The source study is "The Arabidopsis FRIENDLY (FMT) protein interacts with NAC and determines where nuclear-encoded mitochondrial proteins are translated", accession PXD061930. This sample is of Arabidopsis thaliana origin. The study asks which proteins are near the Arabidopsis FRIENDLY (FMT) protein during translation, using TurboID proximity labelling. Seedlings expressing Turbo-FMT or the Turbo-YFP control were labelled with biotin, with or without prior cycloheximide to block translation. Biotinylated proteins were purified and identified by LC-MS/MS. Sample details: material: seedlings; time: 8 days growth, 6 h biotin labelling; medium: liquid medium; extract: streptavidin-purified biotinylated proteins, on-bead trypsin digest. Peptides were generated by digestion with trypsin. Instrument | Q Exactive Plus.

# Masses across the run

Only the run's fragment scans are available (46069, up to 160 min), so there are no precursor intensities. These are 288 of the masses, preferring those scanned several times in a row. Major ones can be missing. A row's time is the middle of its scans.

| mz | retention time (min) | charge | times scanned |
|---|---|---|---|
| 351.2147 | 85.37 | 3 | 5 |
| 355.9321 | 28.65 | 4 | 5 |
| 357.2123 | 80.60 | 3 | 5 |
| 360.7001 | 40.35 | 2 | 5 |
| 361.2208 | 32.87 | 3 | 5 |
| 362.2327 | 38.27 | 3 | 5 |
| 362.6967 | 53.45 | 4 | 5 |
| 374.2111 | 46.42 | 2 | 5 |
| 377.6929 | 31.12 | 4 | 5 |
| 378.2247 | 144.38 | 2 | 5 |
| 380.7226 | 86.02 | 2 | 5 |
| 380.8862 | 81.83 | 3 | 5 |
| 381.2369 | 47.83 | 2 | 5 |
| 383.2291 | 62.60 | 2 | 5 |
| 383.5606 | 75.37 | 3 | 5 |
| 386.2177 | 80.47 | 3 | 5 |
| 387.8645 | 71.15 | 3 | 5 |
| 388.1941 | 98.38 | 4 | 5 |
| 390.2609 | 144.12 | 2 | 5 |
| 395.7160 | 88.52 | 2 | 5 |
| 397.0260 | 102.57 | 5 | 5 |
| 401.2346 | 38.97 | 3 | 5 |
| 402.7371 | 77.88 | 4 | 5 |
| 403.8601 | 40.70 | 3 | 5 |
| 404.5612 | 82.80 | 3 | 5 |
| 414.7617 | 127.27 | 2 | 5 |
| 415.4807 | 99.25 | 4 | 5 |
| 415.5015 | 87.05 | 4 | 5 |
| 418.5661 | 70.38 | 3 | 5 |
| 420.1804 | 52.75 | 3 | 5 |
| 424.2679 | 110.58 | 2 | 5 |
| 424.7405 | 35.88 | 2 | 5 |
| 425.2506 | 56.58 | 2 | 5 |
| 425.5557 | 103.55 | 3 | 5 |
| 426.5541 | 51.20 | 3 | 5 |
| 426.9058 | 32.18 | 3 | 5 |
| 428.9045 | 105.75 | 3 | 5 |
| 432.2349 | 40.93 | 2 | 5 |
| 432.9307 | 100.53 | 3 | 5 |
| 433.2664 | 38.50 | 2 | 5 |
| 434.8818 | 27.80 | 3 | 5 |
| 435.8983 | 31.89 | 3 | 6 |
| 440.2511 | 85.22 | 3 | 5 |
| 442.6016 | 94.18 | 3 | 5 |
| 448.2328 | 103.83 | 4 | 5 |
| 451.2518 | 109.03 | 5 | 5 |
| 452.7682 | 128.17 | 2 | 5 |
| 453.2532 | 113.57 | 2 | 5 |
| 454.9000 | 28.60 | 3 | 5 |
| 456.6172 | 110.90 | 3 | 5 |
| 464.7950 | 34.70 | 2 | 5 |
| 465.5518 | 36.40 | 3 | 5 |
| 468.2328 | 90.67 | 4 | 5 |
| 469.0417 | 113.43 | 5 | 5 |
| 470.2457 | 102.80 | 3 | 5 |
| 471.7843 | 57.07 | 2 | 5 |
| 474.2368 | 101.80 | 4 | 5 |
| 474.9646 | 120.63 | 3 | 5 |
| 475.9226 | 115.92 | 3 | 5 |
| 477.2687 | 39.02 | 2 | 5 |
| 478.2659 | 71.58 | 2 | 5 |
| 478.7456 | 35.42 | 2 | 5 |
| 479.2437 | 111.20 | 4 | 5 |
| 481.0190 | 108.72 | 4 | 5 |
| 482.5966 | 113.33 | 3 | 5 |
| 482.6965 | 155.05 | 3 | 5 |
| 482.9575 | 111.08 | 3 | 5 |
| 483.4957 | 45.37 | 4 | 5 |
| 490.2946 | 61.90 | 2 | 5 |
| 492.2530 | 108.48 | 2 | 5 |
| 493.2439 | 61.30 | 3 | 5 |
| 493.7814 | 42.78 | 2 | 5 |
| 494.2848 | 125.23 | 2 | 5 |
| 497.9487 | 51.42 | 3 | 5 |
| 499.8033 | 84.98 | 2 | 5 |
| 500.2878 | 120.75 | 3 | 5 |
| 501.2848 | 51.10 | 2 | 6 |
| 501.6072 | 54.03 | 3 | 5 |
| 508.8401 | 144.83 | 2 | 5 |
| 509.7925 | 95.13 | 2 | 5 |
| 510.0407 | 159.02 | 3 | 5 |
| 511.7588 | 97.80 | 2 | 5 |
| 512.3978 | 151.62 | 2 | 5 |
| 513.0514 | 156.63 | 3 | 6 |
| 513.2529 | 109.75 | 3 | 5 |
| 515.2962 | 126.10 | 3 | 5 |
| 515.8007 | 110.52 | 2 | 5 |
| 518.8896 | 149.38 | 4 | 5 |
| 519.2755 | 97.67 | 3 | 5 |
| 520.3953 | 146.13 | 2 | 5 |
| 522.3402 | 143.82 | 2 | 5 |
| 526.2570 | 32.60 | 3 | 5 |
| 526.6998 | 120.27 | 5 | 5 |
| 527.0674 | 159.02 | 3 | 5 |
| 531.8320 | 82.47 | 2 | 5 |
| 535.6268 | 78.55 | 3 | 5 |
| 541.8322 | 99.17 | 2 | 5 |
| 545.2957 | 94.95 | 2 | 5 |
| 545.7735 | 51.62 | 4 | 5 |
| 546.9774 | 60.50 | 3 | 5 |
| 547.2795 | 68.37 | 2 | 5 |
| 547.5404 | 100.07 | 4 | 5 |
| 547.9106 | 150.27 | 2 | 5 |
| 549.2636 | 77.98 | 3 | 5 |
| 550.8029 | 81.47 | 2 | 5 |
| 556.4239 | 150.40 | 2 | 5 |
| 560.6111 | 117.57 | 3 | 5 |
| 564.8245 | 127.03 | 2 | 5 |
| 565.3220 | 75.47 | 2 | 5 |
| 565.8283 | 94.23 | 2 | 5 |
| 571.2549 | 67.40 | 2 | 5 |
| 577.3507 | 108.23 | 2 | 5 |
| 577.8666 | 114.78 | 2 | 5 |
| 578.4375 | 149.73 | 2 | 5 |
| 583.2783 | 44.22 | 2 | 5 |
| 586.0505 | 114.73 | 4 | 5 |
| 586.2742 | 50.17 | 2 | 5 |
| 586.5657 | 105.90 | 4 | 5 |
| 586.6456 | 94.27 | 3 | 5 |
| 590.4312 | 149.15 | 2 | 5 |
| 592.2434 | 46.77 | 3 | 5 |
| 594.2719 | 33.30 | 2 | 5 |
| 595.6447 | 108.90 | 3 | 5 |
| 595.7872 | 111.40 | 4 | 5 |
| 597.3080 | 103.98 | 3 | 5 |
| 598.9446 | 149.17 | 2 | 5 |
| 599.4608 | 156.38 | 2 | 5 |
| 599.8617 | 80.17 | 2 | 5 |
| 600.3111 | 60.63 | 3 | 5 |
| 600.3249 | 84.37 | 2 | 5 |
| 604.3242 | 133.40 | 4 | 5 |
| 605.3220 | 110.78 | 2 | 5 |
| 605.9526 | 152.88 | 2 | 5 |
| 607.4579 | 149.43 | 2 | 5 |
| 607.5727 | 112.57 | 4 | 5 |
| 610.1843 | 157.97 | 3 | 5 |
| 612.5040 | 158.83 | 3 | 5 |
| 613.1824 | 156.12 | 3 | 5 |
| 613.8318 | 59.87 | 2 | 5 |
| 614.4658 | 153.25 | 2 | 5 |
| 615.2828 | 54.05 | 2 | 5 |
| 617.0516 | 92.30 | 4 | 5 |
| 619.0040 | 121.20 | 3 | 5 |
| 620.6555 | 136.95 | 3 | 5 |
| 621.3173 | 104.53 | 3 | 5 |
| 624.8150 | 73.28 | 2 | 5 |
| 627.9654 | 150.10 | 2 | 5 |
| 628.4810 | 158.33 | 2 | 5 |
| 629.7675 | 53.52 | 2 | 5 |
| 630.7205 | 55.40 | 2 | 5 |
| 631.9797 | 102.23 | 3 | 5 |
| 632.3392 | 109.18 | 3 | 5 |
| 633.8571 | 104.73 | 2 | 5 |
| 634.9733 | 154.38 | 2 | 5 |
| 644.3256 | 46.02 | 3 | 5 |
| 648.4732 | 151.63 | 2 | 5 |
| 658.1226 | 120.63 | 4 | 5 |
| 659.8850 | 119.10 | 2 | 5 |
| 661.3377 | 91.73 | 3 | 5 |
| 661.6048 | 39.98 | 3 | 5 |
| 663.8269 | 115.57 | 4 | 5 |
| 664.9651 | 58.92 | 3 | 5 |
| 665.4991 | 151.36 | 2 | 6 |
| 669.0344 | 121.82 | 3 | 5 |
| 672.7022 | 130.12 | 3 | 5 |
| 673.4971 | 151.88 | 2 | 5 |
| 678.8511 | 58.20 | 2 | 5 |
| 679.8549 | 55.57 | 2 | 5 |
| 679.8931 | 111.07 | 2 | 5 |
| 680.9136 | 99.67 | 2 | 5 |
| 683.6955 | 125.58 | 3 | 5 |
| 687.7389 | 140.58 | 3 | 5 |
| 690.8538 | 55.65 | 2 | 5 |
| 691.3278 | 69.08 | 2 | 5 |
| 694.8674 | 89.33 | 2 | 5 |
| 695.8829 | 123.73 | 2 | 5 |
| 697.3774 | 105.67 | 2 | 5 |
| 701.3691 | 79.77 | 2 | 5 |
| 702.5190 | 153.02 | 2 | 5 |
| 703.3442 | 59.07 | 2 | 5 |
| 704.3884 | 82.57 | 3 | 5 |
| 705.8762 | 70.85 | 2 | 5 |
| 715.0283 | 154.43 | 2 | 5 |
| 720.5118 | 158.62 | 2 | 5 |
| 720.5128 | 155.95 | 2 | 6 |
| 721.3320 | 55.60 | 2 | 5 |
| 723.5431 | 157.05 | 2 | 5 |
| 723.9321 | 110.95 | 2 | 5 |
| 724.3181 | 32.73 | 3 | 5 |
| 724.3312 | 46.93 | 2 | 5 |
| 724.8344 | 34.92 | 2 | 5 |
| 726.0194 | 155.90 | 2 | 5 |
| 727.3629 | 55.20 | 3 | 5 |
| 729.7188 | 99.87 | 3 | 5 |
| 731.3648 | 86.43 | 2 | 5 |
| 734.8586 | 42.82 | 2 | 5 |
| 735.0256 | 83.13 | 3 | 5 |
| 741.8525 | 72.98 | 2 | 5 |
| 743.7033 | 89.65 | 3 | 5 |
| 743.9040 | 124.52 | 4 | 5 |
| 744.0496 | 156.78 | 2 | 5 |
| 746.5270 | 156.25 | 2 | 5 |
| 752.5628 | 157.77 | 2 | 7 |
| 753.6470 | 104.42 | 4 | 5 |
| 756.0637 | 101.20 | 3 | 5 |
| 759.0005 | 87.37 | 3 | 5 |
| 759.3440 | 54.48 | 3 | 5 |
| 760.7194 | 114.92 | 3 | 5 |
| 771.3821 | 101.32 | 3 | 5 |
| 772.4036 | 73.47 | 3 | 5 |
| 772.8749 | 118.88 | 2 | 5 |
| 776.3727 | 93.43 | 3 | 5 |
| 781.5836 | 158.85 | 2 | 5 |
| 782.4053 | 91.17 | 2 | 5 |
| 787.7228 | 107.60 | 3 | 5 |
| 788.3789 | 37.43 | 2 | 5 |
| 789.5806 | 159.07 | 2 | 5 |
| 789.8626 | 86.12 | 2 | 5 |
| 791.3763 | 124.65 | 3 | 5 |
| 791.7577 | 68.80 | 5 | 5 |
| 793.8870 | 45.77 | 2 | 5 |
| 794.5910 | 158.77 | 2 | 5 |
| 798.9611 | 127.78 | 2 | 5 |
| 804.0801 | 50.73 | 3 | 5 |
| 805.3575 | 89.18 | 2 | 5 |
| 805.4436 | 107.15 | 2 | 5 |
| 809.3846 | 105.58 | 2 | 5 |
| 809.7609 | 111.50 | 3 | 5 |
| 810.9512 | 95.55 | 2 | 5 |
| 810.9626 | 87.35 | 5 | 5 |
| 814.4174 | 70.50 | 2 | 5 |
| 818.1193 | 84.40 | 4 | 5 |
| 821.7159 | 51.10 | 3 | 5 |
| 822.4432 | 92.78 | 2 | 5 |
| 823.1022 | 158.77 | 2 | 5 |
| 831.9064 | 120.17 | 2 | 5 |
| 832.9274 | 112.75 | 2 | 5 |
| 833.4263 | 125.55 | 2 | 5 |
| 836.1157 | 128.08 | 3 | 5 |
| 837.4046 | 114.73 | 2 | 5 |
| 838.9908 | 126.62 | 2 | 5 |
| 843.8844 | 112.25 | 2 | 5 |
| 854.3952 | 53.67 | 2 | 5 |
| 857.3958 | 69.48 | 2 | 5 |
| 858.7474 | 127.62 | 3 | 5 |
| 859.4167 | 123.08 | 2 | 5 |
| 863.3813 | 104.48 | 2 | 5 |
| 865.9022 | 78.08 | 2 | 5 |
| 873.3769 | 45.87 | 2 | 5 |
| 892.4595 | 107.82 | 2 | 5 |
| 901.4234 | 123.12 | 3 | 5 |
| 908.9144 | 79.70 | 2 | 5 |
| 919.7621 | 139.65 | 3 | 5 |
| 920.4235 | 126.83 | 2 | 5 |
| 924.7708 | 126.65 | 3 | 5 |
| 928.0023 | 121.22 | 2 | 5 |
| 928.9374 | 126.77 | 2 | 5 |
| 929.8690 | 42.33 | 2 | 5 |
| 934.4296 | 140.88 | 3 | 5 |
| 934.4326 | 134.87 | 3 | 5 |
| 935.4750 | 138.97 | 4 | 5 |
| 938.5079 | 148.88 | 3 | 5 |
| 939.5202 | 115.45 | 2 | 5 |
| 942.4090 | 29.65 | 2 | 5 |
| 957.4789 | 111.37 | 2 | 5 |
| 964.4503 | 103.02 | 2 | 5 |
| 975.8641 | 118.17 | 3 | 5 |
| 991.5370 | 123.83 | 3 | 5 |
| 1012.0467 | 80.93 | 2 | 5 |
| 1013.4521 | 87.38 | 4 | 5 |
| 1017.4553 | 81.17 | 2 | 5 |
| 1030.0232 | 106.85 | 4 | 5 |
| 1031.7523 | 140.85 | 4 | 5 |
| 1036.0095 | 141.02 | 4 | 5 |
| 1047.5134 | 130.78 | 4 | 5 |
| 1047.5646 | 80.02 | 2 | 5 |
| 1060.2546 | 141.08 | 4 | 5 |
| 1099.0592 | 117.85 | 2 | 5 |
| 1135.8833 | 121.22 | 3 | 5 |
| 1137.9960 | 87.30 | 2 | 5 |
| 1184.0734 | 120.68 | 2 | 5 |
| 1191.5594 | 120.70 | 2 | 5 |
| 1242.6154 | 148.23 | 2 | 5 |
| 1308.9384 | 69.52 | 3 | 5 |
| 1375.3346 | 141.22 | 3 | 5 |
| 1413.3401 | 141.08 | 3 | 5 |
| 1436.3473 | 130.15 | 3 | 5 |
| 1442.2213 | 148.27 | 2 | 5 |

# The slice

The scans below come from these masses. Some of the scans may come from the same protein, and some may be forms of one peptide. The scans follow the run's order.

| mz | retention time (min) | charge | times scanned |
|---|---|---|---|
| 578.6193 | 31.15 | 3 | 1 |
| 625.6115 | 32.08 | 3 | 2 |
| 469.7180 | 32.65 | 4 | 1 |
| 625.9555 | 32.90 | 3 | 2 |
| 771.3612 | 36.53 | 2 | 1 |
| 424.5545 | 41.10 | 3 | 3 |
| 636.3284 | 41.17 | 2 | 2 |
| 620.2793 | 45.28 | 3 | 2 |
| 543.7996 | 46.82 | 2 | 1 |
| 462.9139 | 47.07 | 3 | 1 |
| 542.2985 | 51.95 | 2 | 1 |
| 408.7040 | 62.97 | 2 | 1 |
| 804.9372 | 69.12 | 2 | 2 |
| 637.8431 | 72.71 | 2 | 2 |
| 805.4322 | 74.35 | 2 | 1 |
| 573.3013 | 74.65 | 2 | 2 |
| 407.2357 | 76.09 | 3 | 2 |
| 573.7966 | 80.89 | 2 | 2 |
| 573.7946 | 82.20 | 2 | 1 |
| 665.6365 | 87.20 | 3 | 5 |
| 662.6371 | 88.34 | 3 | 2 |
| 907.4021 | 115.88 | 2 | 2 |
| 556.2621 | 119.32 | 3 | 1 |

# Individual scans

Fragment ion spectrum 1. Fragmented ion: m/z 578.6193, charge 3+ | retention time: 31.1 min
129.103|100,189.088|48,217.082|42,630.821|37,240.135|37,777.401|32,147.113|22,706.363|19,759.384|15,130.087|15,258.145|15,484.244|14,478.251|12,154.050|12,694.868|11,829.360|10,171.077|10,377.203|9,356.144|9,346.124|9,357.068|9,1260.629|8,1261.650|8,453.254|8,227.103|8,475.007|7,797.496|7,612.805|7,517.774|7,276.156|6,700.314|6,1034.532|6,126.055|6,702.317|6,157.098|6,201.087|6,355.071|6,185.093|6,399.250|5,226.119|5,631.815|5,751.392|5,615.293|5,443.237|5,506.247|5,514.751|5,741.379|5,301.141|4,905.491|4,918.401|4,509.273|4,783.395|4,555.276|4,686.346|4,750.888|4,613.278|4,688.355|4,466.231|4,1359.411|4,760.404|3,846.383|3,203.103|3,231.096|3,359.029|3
Likeliest peptide: SEEKPEEKAEVTTEK [high, 99%]
From: Patellin-1 (PATL1, Q56WK6)
Annotated peaks:
129.103	y1-18
130.087	y1-17
147.113	y1
185.093	int(TT-18)
189.088	a2
201.087	int(AE)
203.103	int(TT)
217.082	b2
227.103	int(PE)
231.096	int(TE)
258.145	y2-18
276.156	y2
346.124	b3
356.144	int(PEE)
377.203	y3
453.254	y8(2+)
478.251	y4
484.244	int(EEKP)
514.751	b9(2+)
517.774	y9(2+)
555.276	int(PEEKA)
630.821	y11(2+)
686.346	y12-17(2+)
688.355	y6-18
694.868	y12(2+)
700.314	b6
706.363	y6
759.384	y13(2+)
777.401	y7
829.360	b7
905.491	y8
1034.532	y9
1260.629	y11

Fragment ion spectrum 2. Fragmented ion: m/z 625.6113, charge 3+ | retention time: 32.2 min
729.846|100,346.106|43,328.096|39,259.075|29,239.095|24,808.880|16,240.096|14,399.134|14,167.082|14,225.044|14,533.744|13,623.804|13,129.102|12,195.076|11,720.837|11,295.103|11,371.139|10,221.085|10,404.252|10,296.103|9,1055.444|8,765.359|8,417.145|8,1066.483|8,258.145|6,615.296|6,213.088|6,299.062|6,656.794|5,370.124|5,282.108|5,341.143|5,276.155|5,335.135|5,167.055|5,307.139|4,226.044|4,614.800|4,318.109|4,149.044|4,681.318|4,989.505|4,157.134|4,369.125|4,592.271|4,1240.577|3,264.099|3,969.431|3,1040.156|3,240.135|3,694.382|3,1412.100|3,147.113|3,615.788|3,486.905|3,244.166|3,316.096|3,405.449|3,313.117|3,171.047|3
Likeliest peptide: [Gln->pyro-Glu]-QM[Oxidation]SAPDQEAERNDKEK [high, 99%]
From: Eukaryotic translation initiation factor isoform 4G-1 (EIF(ISO)4G1, Q93ZT6)
Annotated peaks:
129.102	y1-18
147.113	y1
195.076	b2-64
213.088	int(PD)
258.145	y2-18
259.075	b2
276.155	y2
282.108	b3-64
318.109	a3
328.096	b3-18
341.143	int(PDQ)
346.106	b3
399.134	b4-18
404.252	y3
417.145	b4
614.800	y10-18(2+)
615.296	y10-17(2+)
623.804	y10(2+)
681.318	y11(2+)
720.837	y12-18(2+)
729.846	y12(2+)
765.359	y13(2+)
808.880	y14(2+)
989.505	y8

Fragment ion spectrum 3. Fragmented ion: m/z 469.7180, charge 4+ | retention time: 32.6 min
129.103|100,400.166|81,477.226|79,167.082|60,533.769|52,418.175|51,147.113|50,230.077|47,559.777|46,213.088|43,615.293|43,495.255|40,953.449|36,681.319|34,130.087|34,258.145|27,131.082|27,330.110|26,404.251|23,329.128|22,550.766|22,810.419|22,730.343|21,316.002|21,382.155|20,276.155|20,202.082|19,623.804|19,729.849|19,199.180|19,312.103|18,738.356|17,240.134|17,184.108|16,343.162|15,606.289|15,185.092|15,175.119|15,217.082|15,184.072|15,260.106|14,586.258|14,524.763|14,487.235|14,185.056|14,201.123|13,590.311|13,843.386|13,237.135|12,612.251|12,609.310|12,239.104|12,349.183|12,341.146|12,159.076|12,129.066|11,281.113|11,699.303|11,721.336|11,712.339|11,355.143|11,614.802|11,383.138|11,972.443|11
Against scan 2, this peptide measures about 1.03 Da heavier. The peaks in common include scan 2's y1, y2, y3, y10(2+), y11(2+) and y12(2+). Moved by the same mass: that scan's b2 to 260.106, b4 to 418.175.
Likeliest peptide: QMSAPDQEAERNDKEK [high, 99%]
From: Eukaryotic translation initiation factor isoform 4G-1 (EIF(ISO)4G1, Q93ZT6)
Annotated peaks:
129.103	y1-18
130.087	y1-17
147.113	y1
258.145	y2-18
260.106	b2
276.155	y2
329.128	b3-18
330.110	b3-17
341.146	int(PDQ)
400.166	b4-18
404.251	y3
418.175	b4
495.255	y8(2+)
550.766	y9-18(2+)
559.777	y9(2+)
612.251	b6-18
614.802	y10-18(2+)
615.293	y10-17(2+)
623.804	y10(2+)
681.319	y11(2+)
721.336	y12-17(2+)
729.849	y12(2+)
Probable co-eluting peptide: NDLISQEHTSHK, 3+, precursor 470.23. Ions: b2 230.077, b3 343.162, y5 609.310, y6 738.356, y8 953.449

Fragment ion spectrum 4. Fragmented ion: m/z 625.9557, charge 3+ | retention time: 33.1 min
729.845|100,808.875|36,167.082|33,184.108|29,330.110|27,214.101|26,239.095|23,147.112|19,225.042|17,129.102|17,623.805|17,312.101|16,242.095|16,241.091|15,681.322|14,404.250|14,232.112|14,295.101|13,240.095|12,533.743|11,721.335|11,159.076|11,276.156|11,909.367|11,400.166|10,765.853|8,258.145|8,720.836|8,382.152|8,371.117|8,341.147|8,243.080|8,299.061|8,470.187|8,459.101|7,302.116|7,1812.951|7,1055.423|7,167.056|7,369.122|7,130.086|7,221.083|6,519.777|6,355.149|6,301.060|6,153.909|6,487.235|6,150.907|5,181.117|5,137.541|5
The same neutral mass as scan 3, at another charge and at about the same time. Shared peaks include that scan's y1, y2, y3, y10(2+), y11(2+) and y12(2+).
Likeliest peptide: QMSAPDQEAERNDKEK [fairly high, 90%]
From: Eukaryotic translation initiation factor isoform 4G-1 (EIF(ISO)4G1, Q93ZT6)
Annotated peaks:
129.102	y1-18
130.086	y1-17
147.112	y1
159.076	int(SA)
232.112	a2
242.095	b2-18
243.080	b2-17
258.145	y2-18
276.156	y2
330.110	b3-17
341.147	int(PDQ)
400.166	b4-18
404.250	y3
470.187	int(PDQE)
623.805	y10(2+)
681.322	y11(2+)
720.836	y12-18(2+)
721.335	y12-17(2+)
729.845	y12(2+)
808.875	y14(2+)

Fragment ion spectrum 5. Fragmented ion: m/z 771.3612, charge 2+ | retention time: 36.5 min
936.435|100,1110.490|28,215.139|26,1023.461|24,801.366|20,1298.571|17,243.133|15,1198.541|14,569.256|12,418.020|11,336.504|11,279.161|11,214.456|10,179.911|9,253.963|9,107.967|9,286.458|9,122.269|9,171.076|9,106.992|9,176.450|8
Likeliest peptide: ELTSSSPSSSSASASR isolated at M+1 [fairly high, 90%]
From: PH, RCC1 and FYVE domains-containing protein 1 (PRAF1, Q947D2)
Annotated peaks:
215.139	a2
243.133	b2
936.435	y10
1023.461	y11
1110.490	y12
1298.571	y14

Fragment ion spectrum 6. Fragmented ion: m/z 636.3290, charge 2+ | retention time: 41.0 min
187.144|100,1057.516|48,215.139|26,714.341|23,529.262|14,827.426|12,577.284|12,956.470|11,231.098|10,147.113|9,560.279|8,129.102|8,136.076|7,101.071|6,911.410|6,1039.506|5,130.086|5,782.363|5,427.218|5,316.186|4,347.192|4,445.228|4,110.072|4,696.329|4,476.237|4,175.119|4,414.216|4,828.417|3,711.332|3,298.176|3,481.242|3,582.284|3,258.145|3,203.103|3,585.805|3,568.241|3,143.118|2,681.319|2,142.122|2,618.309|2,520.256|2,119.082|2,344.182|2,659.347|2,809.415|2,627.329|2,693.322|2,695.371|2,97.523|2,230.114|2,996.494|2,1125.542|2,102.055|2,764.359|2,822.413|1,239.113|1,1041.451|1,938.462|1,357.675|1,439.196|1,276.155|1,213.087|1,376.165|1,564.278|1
Likeliest peptide: TITEIHTEAEK [high, 99%]
From: Eukaryotic translation initiation factor isoform 4G-1 (EIF(ISO)4G1, Q93ZT6)
Annotated peaks:
102.055	imm. E
110.072	imm. H
129.102	y1-18
130.086	y1-17
147.113	y1
187.144	a2
203.103	int(TE-28)
213.087	int(TE-18)
215.139	b2
231.098	int(TE)
239.113	int(HT)
258.145	y2-18
276.155	y2
298.176	b3-18
316.186	b3
344.182	int(ITE)
347.192	y3
357.675	y6(2+)
414.216	y7(2+)
427.218	b4-18
439.196	int(HTEA)
445.228	b4
476.237	y4
481.242	int(TEIH)
520.256	y9-18(2+)
529.262	y9(2+)
577.284	y5
585.805	y10(2+)
695.371	b6
696.329	y6-18
714.341	y6
809.415	y7-18
827.426	y7
938.462	y8-18
956.470	y8
996.494	b9
1039.506	y9-18
1057.516	y9
1125.542	b10

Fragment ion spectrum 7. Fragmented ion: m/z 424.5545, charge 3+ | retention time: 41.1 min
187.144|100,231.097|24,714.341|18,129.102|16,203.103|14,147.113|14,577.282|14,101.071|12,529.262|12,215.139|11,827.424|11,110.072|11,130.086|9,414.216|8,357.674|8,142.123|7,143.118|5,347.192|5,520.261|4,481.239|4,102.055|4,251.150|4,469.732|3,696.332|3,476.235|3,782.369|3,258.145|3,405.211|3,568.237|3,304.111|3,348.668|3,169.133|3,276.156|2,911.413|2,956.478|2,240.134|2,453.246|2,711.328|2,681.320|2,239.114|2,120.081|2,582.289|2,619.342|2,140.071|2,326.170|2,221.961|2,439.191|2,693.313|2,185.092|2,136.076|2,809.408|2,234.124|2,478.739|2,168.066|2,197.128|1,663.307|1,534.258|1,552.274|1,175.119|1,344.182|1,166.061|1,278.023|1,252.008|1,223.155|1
Same neutral mass as scan 6, in a different charge state and at about the same time. Recurring here: scan 6's y3, y4, y5, y6, y6(2+), y7, y7(2+) and y9(2+).
Likeliest peptide: TITEIHTEAEK [high, 99%]
From: Eukaryotic translation initiation factor isoform 4G-1 (EIF(ISO)4G1, Q93ZT6)
Annotated peaks:
102.055	imm. E
110.072	imm. H
129.102	y1-18
130.086	y1-17
147.113	y1
187.144	a2
197.128	b2-18
203.103	int(TE-28)
215.139	b2
223.155	int(IH-28)
231.097	int(TE)
239.114	int(HT)
251.150	int(IH)
258.145	y2-18
276.156	y2
326.170	int(ITE-18)
344.182	int(ITE)
347.192	y3
348.668	y6-18(2+)
357.674	y6(2+)
405.211	y7-18(2+)
414.216	y7(2+)
439.191	int(HTEA)
469.732	y8-18(2+)
476.235	y4
478.739	y8(2+)
481.239	int(TEIH)
520.261	y9-18(2+)
529.262	y9(2+)
577.282	y5
696.332	y6-18
714.341	y6
809.408	y7-18
827.424	y7

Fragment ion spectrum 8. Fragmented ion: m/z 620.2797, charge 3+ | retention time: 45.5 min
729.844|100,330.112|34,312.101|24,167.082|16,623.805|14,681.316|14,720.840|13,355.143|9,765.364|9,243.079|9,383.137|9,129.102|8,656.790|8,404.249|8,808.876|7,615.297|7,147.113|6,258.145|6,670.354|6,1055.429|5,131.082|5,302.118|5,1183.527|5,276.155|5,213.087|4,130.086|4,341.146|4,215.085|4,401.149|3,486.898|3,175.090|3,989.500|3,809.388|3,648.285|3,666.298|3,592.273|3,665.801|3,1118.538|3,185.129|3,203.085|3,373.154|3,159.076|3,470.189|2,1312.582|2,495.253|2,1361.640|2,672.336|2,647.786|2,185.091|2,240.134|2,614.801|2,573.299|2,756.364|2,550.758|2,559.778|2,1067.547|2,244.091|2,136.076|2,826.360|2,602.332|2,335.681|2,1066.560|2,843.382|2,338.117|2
Relative to scan 2, this peptide measures about 15.99 Da lighter. Recurring here: that scan's y2, y3, y8, y10(2+), y11(2+), y12(2+), y13(2+) and y14(2+). Moved by the same mass: that scan's b2 to 243.079, b3 to 330.112, b4 to 401.149.
Likeliest peptide: [Gln->pyro-Glu]-QMSAPDQEAERNDKEK [high, 99%]
From: Eukaryotic translation initiation factor isoform 4G-1 (EIF(ISO)4G1, Q93ZT6)
Annotated peaks:
129.102	y1-18
130.086	y1-17
131.082	int(SA-28)
147.113	y1
159.076	int(SA)
185.091	int(PD-28)
213.087	int(PD)
215.085	a2
243.079	b2
244.091	int(DQ)
258.145	y2-18
276.155	y2
302.118	a3
312.101	b3-18
330.112	b3
341.146	int(PDQ)
373.154	a4
383.137	b4-18
401.149	b4
404.249	y3
470.189	int(PDQE)
495.253	y8(2+)
559.778	y9(2+)
614.801	y10-18(2+)
615.297	y10-17(2+)
623.805	y10(2+)
681.316	y11(2+)
720.840	y12-18(2+)
729.844	y12(2+)
756.364	y13-18(2+)
765.364	y13(2+)
808.876	y14(2+)
989.500	y8
1118.538	y9
1361.640	y11

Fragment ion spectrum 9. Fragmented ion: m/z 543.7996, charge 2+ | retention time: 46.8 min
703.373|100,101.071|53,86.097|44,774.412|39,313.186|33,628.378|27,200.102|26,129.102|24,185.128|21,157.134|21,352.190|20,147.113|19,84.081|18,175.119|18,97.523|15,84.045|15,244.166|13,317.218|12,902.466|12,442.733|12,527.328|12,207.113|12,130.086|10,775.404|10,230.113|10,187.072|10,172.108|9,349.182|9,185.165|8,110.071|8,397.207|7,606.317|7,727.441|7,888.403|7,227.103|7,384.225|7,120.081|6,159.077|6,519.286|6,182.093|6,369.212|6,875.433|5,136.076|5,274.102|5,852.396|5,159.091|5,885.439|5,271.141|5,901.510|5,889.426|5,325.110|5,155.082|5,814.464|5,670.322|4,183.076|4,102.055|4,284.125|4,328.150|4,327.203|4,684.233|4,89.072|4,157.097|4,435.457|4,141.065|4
Likeliest peptide: LAQAPSGISSR [high, 99%]
From: PH, RCC1 and FYVE domains-containing protein 1 (PRAF1, Q947D2)
Annotated peaks:
84.045	imm. Q-17
86.097	imm. L/I
101.071	imm. Q
157.134	a2
172.108	int(AQ-28)
175.119	y1
185.128	b2
200.102	int(AQ)
271.141	int(AQA)
313.186	b3
349.182	y3
352.190	y7(2+)
384.225	b4
442.733	y9-18(2+)
519.286	y5
606.317	y6
703.373	y7
774.412	y8
885.439	y9-17
902.466	y9

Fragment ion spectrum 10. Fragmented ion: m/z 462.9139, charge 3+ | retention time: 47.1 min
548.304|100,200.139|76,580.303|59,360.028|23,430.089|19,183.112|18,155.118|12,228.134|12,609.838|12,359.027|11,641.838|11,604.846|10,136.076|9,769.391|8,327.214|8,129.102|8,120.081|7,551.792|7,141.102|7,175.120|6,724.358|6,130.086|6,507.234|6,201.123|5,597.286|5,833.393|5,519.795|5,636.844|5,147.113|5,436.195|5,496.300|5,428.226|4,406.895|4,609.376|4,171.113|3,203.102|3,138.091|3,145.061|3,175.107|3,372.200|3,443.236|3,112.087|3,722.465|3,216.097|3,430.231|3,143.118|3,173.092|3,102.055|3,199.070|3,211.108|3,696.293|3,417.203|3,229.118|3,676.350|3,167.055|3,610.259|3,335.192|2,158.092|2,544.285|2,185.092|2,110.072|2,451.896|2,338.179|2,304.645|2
Likeliest peptide: NLGLRPGATANM[Oxidation]R [high, 99%]
From: Eukaryotic translation initiation factor isoform 4G-1 (EIF(ISO)4G1, Q93ZT6)
Annotated peaks:
112.087	imm. R-17
158.092	y1-17
175.120	y1
200.139	a2
211.108	b2-17
228.134	b2
304.645	y5(2+)
327.214	int(GLR)
372.200	y3-64
417.203	y8(2+)
436.195	y3
443.236	y4-64
507.234	y4
519.795	y10-64(2+)
544.285	y5-64
548.304	y11-64(2+)
551.792	y10(2+)
580.303	y11(2+)
604.846	y12-64(2+)
636.844	y12(2+)
769.391	y8-64
833.393	y8

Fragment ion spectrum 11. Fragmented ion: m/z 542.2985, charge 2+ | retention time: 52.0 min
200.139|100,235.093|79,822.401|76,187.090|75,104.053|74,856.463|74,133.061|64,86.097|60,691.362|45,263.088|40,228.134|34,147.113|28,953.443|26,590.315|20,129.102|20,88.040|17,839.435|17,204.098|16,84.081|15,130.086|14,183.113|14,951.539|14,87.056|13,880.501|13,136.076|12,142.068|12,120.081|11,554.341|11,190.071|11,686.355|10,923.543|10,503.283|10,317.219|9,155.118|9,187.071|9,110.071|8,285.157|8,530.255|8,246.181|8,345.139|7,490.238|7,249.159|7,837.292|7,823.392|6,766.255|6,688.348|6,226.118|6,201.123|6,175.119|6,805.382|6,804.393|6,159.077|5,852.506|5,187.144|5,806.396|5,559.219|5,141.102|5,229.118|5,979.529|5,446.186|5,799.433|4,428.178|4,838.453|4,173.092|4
Compared with scan 10, this peptide measures about 303.14 Da lighter. Recurring here: scan 10's b2. Shifted by that mass: scan 10's y3 to 133.061 (y1 here), y4 to 204.098 (y2 here), y8 to 530.255 (y6 here).
Likeliest peptide: NLGLRPGATAN [high, 99%]
From: Eukaryotic translation initiation factor isoform 4G-1 (EIF(ISO)4G1, Q93ZT6)
Annotated peaks:
86.097	imm. L/I
87.056	a1
133.061	y1
187.071	y2-17
200.139	a2
204.098	y2
226.118	int(PGA)
228.134	b2
285.157	b3
530.255	y6
554.341	b5
686.355	y7
799.433	y8
838.453	y9-18
839.435	y9-17
852.506	a9
856.463	y9
880.501	b9
923.543	a10
951.539	b10

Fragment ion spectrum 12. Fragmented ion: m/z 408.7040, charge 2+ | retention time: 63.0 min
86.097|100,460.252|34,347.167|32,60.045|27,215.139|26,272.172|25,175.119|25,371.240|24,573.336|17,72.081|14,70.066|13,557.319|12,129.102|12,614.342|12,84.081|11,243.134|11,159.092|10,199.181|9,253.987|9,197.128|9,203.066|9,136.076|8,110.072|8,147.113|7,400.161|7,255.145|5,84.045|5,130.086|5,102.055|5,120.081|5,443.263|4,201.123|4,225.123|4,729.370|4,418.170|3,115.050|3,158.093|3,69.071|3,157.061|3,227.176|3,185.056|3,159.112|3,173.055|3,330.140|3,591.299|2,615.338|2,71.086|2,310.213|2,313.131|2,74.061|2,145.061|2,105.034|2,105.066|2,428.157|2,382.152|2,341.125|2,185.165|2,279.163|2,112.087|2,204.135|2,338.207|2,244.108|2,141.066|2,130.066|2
Likeliest peptide: SN[Deamidated]GWVPR [high, 99%]
From: Eukaryotic translation initiation factor isoform 4G-1 (EIF(ISO)4G1, Q93ZT6)
Annotated peaks:
60.045	a1
70.066	imm. P
72.081	imm. V
112.087	imm. R-17
158.093	y1-17
159.092	imm. W
175.119	y1
185.056	b2-18
203.066	b2
255.145	y2-17
272.172	y2
279.163	y4(2+)
371.240	y3
428.157	b4-18
557.319	y4
614.342	y5
729.370	y6

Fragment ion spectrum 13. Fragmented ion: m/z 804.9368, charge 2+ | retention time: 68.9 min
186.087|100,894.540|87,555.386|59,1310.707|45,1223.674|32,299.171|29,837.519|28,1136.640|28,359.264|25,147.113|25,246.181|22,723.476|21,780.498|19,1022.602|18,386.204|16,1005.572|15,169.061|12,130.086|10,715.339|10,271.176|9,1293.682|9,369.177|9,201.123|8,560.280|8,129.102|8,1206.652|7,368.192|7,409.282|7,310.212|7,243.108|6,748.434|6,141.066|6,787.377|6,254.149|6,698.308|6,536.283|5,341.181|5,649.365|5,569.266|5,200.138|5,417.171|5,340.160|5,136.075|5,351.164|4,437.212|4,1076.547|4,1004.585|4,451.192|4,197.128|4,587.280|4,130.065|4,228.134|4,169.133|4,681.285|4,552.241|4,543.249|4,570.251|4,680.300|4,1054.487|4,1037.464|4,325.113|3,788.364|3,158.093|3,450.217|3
Likeliest peptide: ANISSNQGGGPAPVLVK [high, 99%]
From: Eukaryotic translation initiation factor isoform 4G-1 (EIF(ISO)4G1, Q93ZT6)
Annotated peaks:
129.102	y1-18
130.086	y1-17
147.113	y1
158.093	a2
169.061	b2-17
169.133	int(PV-28)
186.087	b2
197.128	int(PV)
200.138	int(NI-28)
201.123	int(IS)
228.134	int(NI)
243.108	int(NQ)
246.181	y2
271.176	a3
299.171	b3
310.212	int(PVL)
359.264	y3
368.192	b4-18
369.177	b4-17
386.204	b4
409.282	int(PVLV)
417.171	int(SSNQ)
555.386	y5
569.266	b6-18
570.251	b6-17
587.280	b6
698.308	b7-17
715.339	b7
723.476	y7
780.498	y8
837.519	y9
894.540	y10
1005.572	y11-17
1022.602	y11
1037.464	b12-17
1054.487	b12
1136.640	y12
1206.652	y13-17
1223.674	y13
1293.682	y14-17
1310.707	y14

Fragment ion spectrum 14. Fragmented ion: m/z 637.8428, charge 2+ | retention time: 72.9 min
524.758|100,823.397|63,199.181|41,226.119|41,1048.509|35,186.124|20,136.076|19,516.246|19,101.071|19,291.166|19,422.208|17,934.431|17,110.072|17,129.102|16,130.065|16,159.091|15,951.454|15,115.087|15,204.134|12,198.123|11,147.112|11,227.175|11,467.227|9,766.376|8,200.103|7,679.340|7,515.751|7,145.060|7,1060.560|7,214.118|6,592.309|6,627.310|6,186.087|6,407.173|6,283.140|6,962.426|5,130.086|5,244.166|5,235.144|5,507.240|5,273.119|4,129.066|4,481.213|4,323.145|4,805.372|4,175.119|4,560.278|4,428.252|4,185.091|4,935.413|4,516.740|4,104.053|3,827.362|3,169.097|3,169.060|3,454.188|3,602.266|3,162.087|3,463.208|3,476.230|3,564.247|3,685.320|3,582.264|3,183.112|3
Likeliest peptide: LLPQGSSGIMSGK [high, 99%]
From: Eukaryotic translation initiation factor isoform 4G-1 (EIF(ISO)4G1, Q93ZT6)
Annotated peaks:
101.071	imm. Q
104.053	imm. M
129.102	y1-18
130.086	y1-17
145.060	int(GS)
147.112	y1
186.087	int(QG)
186.124	y2-18
198.123	int(PQ-28)
199.181	a2
204.134	y2
226.119	int(PQ)
227.175	b2
273.119	int(QGS)
283.140	int(PQG)
291.166	y3
422.208	y4
467.227	y10-18(2+)
476.230	y10(2+)
515.751	y11-18(2+)
516.246	y11-17(2+)
524.758	y11(2+)
592.309	y6
679.340	y7
766.376	y8
823.397	y9
934.431	y10-17
951.454	y10
1048.509	y11

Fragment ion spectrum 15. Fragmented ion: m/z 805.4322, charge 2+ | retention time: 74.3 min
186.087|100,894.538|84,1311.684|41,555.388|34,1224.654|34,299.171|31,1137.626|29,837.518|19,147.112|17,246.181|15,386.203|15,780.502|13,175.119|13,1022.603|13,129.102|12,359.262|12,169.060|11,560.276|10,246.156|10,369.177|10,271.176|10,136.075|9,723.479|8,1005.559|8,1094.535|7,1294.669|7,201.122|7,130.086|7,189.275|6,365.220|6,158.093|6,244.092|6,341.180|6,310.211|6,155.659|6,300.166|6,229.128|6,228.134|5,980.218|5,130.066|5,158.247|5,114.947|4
Against scan 13, this peptide measures about 0.99 Da heavier. The peaks in common include that scan's y2, y3, y5, y7, y8, y9, y10 and y11. Moved by the same mass: scan 13's y12 to 1137.626, y13 to 1224.654, y14 to 1311.684.
Likeliest peptide: ANISSN[Deamidated]QGGGPAPVLVK [high, 99%]
From: Eukaryotic translation initiation factor isoform 4G-1 (EIF(ISO)4G1, Q93ZT6)
Annotated peaks:
129.102	y1-18
130.086	y1-17
147.112	y1
158.093	a2
169.060	b2-17
186.087	b2
201.122	int(IS)
228.134	int(NI)
244.092	int(N[Deamidated]Q)
246.181	y2
271.176	a3
299.171	b3
310.211	int(PVL)
359.262	y3
365.220	int(PAPV)
369.177	b4-17
386.203	b4
555.388	y5
723.479	y7
780.502	y8
837.518	y9
894.538	y10
1005.559	y11-17
1022.603	y11
1137.626	y12
1224.654	y13
1294.669	y14-17
1311.684	y14

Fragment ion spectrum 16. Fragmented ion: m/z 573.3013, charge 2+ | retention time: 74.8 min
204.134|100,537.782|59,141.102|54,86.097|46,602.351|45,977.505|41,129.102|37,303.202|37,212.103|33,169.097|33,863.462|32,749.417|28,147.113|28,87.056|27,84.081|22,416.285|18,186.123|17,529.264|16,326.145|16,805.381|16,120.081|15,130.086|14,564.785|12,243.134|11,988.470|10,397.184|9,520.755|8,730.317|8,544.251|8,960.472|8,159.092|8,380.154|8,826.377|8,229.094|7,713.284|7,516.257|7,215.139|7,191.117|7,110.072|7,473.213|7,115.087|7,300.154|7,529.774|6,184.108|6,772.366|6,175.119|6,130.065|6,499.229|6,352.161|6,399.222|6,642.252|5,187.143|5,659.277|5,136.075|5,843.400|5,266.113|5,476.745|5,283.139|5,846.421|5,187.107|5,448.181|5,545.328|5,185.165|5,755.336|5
Likeliest peptide: APNNFGEIVGK [high, 99%]
From: Eukaryotic translation initiation factor isoform 4G-1 (EIF(ISO)4G1, Q93ZT6)
Annotated peaks:
84.081	imm. K-17
86.097	imm. L/I
87.056	imm. N
120.081	imm. F
129.102	y1-18
130.086	y1-17
141.102	a2
147.113	y1
169.097	b2
184.108	int(PN-28)
186.123	y2-18
187.107	y2-17
204.134	y2
212.103	int(PN)
215.139	int(EI-28)
229.094	int(NN)
243.134	int(EI)
266.113	b3-17
283.139	b3
300.154	int(GEI)
303.202	y3
326.145	int(PNN)
380.154	b4-17
397.184	b4
399.222	int(GEIV)
416.285	y4
448.181	int(NFGE)
473.213	int(PNNF)
516.257	a5
529.264	y10-17(2+)
537.782	y10(2+)
544.251	b5
545.328	y5
564.785	parent-17(2+)
602.351	y6
659.277	int(PNNFGE)
713.284	b7-17
730.317	b7
749.417	y7
826.377	b8-17
843.400	b8
863.462	y8
960.472	y9-17
977.505	y9

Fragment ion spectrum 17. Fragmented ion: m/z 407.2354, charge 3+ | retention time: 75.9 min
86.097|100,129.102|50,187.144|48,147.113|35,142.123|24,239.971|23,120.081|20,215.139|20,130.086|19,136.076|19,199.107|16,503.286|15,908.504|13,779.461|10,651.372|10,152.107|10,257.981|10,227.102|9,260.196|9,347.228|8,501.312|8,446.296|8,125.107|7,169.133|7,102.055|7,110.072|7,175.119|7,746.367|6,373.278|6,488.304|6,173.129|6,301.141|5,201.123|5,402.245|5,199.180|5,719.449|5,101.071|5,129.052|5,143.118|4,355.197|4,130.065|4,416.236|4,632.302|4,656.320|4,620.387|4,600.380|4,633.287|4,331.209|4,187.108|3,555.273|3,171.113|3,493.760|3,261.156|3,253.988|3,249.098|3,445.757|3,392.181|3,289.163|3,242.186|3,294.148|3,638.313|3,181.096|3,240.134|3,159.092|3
Likeliest peptide: LTPEKYDLLK [high, 99%]
From: Eukaryotic translation initiation factor isoform 4G-1 (EIF(ISO)4G1, Q93ZT6)
Annotated peaks:
86.097	imm. L/I
102.055	imm. E
129.102	y1-18
130.086	y1-17
136.076	imm. Y
147.113	y1
171.113	int(TP-28)
181.096	int(TP-18)
187.144	y3(2+)
199.107	int(TP)
215.139	b2
227.102	int(PE)
242.186	y2-18
260.196	y2
355.197	int(PEK)
373.278	y3
392.181	int(YDL)
445.757	y7-18(2+)
488.304	y4
503.286	y8(2+)
633.287	int(PEKYD)
651.372	y5
746.367	int(PEKYDL)
779.461	y6
908.504	y7

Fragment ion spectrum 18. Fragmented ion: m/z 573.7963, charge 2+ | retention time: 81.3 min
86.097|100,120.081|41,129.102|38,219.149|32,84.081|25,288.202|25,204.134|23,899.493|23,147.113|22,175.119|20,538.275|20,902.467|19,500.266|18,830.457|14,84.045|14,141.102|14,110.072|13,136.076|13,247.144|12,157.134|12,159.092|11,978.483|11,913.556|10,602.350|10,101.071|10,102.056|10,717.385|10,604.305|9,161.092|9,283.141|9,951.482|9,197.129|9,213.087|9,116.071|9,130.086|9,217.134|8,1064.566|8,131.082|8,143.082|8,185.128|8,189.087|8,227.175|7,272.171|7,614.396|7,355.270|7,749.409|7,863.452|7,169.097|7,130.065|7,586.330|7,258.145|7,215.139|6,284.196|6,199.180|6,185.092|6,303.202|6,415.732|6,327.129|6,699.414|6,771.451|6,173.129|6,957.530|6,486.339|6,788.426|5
Likeliest peptide: APN[Deamidated]NFGEIVGK [low, 45%]; APNN[Deamidated]FGEIVGK [low, 45%]
These differ only in where the modification sits.
From: Eukaryotic translation initiation factor isoform 4G-1 (EIF(ISO)4G1, Q93ZT6)
Annotated peaks (top candidate):
84.045	imm. E-18
84.081	imm. K-17
86.097	imm. L/I
102.056	imm. E
120.081	imm. F
129.102	y1-18
130.086	y1-17
141.102	a2
147.113	y1
169.097	b2
204.134	y2
303.202	y3
327.129	int(PN[Deamidated]N)
538.275	y10(2+)
602.350	y6
749.409	y7
863.452	y8
978.483	y9

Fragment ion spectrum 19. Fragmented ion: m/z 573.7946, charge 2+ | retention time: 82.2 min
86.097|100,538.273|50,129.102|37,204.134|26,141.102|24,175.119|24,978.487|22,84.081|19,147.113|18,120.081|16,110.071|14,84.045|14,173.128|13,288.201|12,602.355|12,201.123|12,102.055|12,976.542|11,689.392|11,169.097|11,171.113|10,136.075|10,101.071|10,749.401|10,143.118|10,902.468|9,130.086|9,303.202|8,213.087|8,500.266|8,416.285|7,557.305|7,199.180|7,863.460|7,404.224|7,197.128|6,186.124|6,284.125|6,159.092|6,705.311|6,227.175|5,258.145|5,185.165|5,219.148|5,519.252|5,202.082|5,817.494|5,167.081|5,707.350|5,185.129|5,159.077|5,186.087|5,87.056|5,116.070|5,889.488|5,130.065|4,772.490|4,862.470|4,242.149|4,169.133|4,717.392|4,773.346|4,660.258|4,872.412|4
Against scan 16, the neutral mass is about 0.99 Da heavier. The peaks in common include scan 16's b2, y1, y2, y3, y4, y6 and y8. Shifted by that mass, divided by the ion's charge: that scan's b3 to 284.125, y9 to 978.487, y10(2+) to 538.273.
Likeliest peptide: APN[Deamidated]NFGEIVGK [high, 98%]
From: Eukaryotic translation initiation factor isoform 4G-1 (EIF(ISO)4G1, Q93ZT6)
Annotated peaks:
84.045	imm. E-18
84.081	imm. K-17
86.097	imm. L/I
87.056	imm. N
102.055	imm. E
120.081	imm. F
129.102	y1-18
130.086	y1-17
141.102	a2
147.113	y1
169.097	b2
186.124	y2-18
204.134	y2
213.087	int(PN[Deamidated])
284.125	b3
303.202	y3
416.285	y4
538.273	y10(2+)
602.355	y6
660.258	int(PN[Deamidated]NFGE)
863.460	y8
978.487	y9

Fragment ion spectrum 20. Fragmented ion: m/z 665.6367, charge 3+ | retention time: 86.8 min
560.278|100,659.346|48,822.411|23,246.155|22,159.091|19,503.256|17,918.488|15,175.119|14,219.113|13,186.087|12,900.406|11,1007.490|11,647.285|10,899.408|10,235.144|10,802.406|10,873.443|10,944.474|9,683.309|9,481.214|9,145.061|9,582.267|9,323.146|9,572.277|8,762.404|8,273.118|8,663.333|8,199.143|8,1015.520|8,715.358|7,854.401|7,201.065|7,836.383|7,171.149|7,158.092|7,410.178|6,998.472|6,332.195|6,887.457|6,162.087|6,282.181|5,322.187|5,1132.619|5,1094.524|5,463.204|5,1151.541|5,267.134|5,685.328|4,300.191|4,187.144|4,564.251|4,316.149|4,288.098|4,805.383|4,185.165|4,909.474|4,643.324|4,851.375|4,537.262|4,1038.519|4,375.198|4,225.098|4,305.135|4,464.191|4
Likeliest peptide: no confident match

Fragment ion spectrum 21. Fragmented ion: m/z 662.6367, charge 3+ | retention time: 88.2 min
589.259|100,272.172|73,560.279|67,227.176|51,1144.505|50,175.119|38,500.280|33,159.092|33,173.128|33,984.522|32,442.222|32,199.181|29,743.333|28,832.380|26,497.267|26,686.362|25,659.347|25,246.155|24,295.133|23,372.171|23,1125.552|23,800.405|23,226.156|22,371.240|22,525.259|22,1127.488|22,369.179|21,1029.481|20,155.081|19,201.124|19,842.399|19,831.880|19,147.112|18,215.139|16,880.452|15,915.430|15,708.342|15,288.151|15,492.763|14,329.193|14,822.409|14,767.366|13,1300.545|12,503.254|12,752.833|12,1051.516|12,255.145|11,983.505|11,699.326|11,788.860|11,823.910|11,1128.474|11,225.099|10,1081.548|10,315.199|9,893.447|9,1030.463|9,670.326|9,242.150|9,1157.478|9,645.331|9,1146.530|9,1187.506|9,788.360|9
Likeliest peptide: RMPGM[Oxidation]PGVDNDNWEVPR [high, 98%]
From: Eukaryotic translation initiation factor isoform 4G-1 (EIF(ISO)4G1, Q93ZT6)
Annotated peaks:
155.081	int(PG)
159.092	imm. W
175.119	y1
255.145	y2-17
272.172	y2
288.151	b2
295.133	b5(2+)
369.179	int(PGVD)
371.240	y3
372.171	b7(2+)
442.222	b4
500.280	y4
525.259	b5-64
589.259	b5
686.362	y5
699.326	y12(2+)
743.333	b7
800.405	y6
842.399	b8
915.430	y7
1029.481	y8
1144.505	y9
1300.545	b12

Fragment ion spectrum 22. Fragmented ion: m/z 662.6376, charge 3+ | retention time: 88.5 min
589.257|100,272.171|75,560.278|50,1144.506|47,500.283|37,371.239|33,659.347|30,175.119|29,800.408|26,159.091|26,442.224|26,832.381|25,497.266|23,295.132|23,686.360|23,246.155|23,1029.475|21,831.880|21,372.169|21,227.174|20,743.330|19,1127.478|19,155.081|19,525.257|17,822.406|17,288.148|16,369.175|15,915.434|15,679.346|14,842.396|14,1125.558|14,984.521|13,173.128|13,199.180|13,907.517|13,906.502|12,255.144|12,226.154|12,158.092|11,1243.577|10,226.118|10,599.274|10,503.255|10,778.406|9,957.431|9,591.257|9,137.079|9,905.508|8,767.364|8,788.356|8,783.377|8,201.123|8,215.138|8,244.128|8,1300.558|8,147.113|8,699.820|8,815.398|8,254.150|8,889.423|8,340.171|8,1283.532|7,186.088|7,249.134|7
Same precursor as scan 21 and at about the same time. Recurring here: scan 21's y2, y3, y4, y5, y6, y7, y8 and y9.
Likeliest peptide: RMPGM[Oxidation]PGVDNDNWEVPR [high, 98%]
From: Eukaryotic translation initiation factor isoform 4G-1 (EIF(ISO)4G1, Q93ZT6)
Annotated peaks:
155.081	int(PG)
158.092	y1-17
159.091	imm. W
175.119	y1
254.150	int(PGV)
255.144	y2-17
272.171	y2
288.148	b2
295.132	b5(2+)
369.175	int(PGVD)
371.239	y3
372.169	b7(2+)
442.224	b4
500.283	y4
525.257	b5-64
589.257	b5
686.360	y5
743.330	b7
778.406	b8-64
783.377	y6-17
800.408	y6
842.396	b8
915.434	y7
957.431	b9
1029.475	y8
1127.478	y9-17
1144.506	y9
1243.577	y10
1283.532	b12-17
1300.558	b12

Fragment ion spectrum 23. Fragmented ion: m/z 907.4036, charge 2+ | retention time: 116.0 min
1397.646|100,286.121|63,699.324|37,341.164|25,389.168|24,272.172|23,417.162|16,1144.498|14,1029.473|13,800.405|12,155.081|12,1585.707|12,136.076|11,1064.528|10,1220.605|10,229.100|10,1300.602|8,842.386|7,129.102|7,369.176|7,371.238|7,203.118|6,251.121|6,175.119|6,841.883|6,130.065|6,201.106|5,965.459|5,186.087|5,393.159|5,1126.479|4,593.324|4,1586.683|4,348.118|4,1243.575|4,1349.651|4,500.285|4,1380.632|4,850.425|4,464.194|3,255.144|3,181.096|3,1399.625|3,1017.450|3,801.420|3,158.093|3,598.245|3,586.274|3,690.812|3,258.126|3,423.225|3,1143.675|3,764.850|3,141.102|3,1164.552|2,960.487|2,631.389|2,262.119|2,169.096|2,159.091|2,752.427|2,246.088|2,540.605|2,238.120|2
Relative to scan 21, this peptide measures about 172.10 Da lighter. Shared peaks include that scan's y1, y2, y3, y4, y6, y8, y9 and y12(2+). Shifted by that mass: scan 21's b5 to 417.162 (b4 here).
Likeliest peptide: MPGMPGVDNDNWEVPR [high, 99%]
From: Eukaryotic translation initiation factor isoform 4G-1 (EIF(ISO)4G1, Q93ZT6)
Annotated peaks:
155.081	int(PG)
158.093	y1-17
159.091	imm. W
175.119	y1
201.106	a2
229.100	b2
255.144	y2-17
258.126	a3
272.172	y2
286.121	b3
369.176	int(PGVD)
371.238	y3
389.168	a4
417.162	b4
500.285	y4
598.245	int(PGVDND)
690.812	y12-17(2+)
699.324	y12(2+)
764.850	y13(2+)
800.405	y6
841.883	y15(2+)
842.386	y15(2+) iso1
1029.473	y8
1126.479	y9-18
1144.498	y9
1243.575	y10
1300.602	y11
1380.632	y12-17
1397.646	y12
1585.707	y14

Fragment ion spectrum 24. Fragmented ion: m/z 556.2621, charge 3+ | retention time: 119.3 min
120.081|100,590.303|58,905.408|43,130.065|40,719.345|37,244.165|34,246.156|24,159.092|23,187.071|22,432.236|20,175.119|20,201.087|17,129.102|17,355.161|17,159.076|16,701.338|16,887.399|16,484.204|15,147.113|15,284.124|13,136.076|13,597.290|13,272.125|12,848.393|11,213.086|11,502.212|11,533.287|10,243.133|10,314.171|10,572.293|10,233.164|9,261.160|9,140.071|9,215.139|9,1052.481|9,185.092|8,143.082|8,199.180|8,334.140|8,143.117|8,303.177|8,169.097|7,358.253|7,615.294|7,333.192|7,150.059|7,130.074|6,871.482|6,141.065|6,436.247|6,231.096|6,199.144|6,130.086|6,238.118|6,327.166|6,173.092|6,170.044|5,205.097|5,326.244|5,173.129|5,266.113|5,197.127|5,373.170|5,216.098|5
Likeliest peptide: ETAAELFGEEGTWAR [high, 99%]
From: Eukaryotic translation initiation factor isoform 4G-1 (EIF(ISO)4G1, Q93ZT6)
Annotated peaks:
120.081	imm. F
141.065	int(GT-18)
143.082	int(AA)
159.076	int(GT)
159.092	imm. W
173.092	int(TA)
175.119	y1
187.071	int(GE)
201.087	int(AE)
205.097	int(FG)
213.086	b2-18
215.139	int(EL-28)
231.096	b2
233.164	int(LF-28)
243.133	int(EL)
246.156	y2
261.160	int(LF)
272.125	int(AAE)
284.124	b3-18
314.171	int(AEL)
334.140	int(FGE)
355.161	b4-18
373.170	b4
432.236	y3
484.204	b5-18
502.212	b5
533.287	y4
572.293	y5-18
590.303	y5
597.290	b6-18
615.294	b6
701.338	y6-18
719.345	y6
848.393	y7
887.399	y8-18
905.408	y8
1052.481	y9

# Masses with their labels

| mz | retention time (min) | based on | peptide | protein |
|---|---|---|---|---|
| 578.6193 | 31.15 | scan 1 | SEEKPEEKAEVTTEK | PATL1 |
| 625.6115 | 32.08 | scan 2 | [Gln->pyro-Glu]-QM[Oxidation]SAPDQEAERNDKEK | EIF(ISO)4G1 |
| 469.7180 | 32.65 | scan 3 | QMSAPDQEAERNDKEK | EIF(ISO)4G1 |
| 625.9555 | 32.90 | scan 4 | QMSAPDQEAERNDKEK | EIF(ISO)4G1 |
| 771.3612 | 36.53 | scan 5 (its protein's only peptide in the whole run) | ELTSSSPSSSSASASR isolated at M+1 | PRAF1 (rests on one peptide) |
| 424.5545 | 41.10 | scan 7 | TITEIHTEAEK | EIF(ISO)4G1 |
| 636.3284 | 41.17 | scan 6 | TITEIHTEAEK | EIF(ISO)4G1 |
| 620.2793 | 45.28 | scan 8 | [Gln->pyro-Glu]-QMSAPDQEAERNDKEK | EIF(ISO)4G1 |
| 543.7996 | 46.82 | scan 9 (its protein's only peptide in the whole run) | LAQAPSGISSR | PRAF1 (rests on one peptide) |
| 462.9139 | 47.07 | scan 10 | NLGLRPGATANM[Oxidation]R | EIF(ISO)4G1 |
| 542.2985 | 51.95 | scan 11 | NLGLRPGATAN | EIF(ISO)4G1 |
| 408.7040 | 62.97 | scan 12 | SN[Deamidated]GWVPR | EIF(ISO)4G1 |
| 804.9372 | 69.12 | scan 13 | ANISSNQGGGPAPVLVK | EIF(ISO)4G1 |
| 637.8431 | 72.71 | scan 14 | LLPQGSSGIMSGK | EIF(ISO)4G1 |
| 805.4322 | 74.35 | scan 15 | ANISSN[Deamidated]QGGGPAPVLVK | EIF(ISO)4G1 |
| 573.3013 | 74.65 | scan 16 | APNNFGEIVGK | EIF(ISO)4G1 |
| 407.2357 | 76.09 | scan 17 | LTPEKYDLLK | EIF(ISO)4G1 |
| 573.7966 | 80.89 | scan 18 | APN[Deamidated]NFGEIVGK (site uncertain) | EIF(ISO)4G1 |
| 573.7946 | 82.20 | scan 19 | APN[Deamidated]NFGEIVGK | EIF(ISO)4G1 |
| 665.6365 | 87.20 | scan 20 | no label | - |
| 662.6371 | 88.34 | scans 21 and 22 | RMPGM[Oxidation]PGVDNDNWEVPR | EIF(ISO)4G1 |
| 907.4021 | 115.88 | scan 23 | MPGMPGVDNDNWEVPR | EIF(ISO)4G1 |
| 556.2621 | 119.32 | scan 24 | ETAAELFGEEGTWAR | EIF(ISO)4G1 |

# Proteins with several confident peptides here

- Scans 2, 3, 4, 6, 7, 8, 10, 11, 12, 13, 14, 15, 16, 17, 18, 19, 21, 22, 23 and 24: 12 peptides of Eukaryotic translation initiation factor isoform 4G-1 (EIF(ISO)4G1, Q93ZT6). These scans cover residues 96-110, 181-197, 226-235, 320-335, 439-445, 453-476, 511-527, 555-567 and 711-721 of its 780 residues.
- Scans 5 and 9: 2 peptides of PH, RCC1 and FYVE domains-containing protein 1 (PRAF1, Q947D2). These scans cover residues 148-163 and 787-797 of its 1103 residues.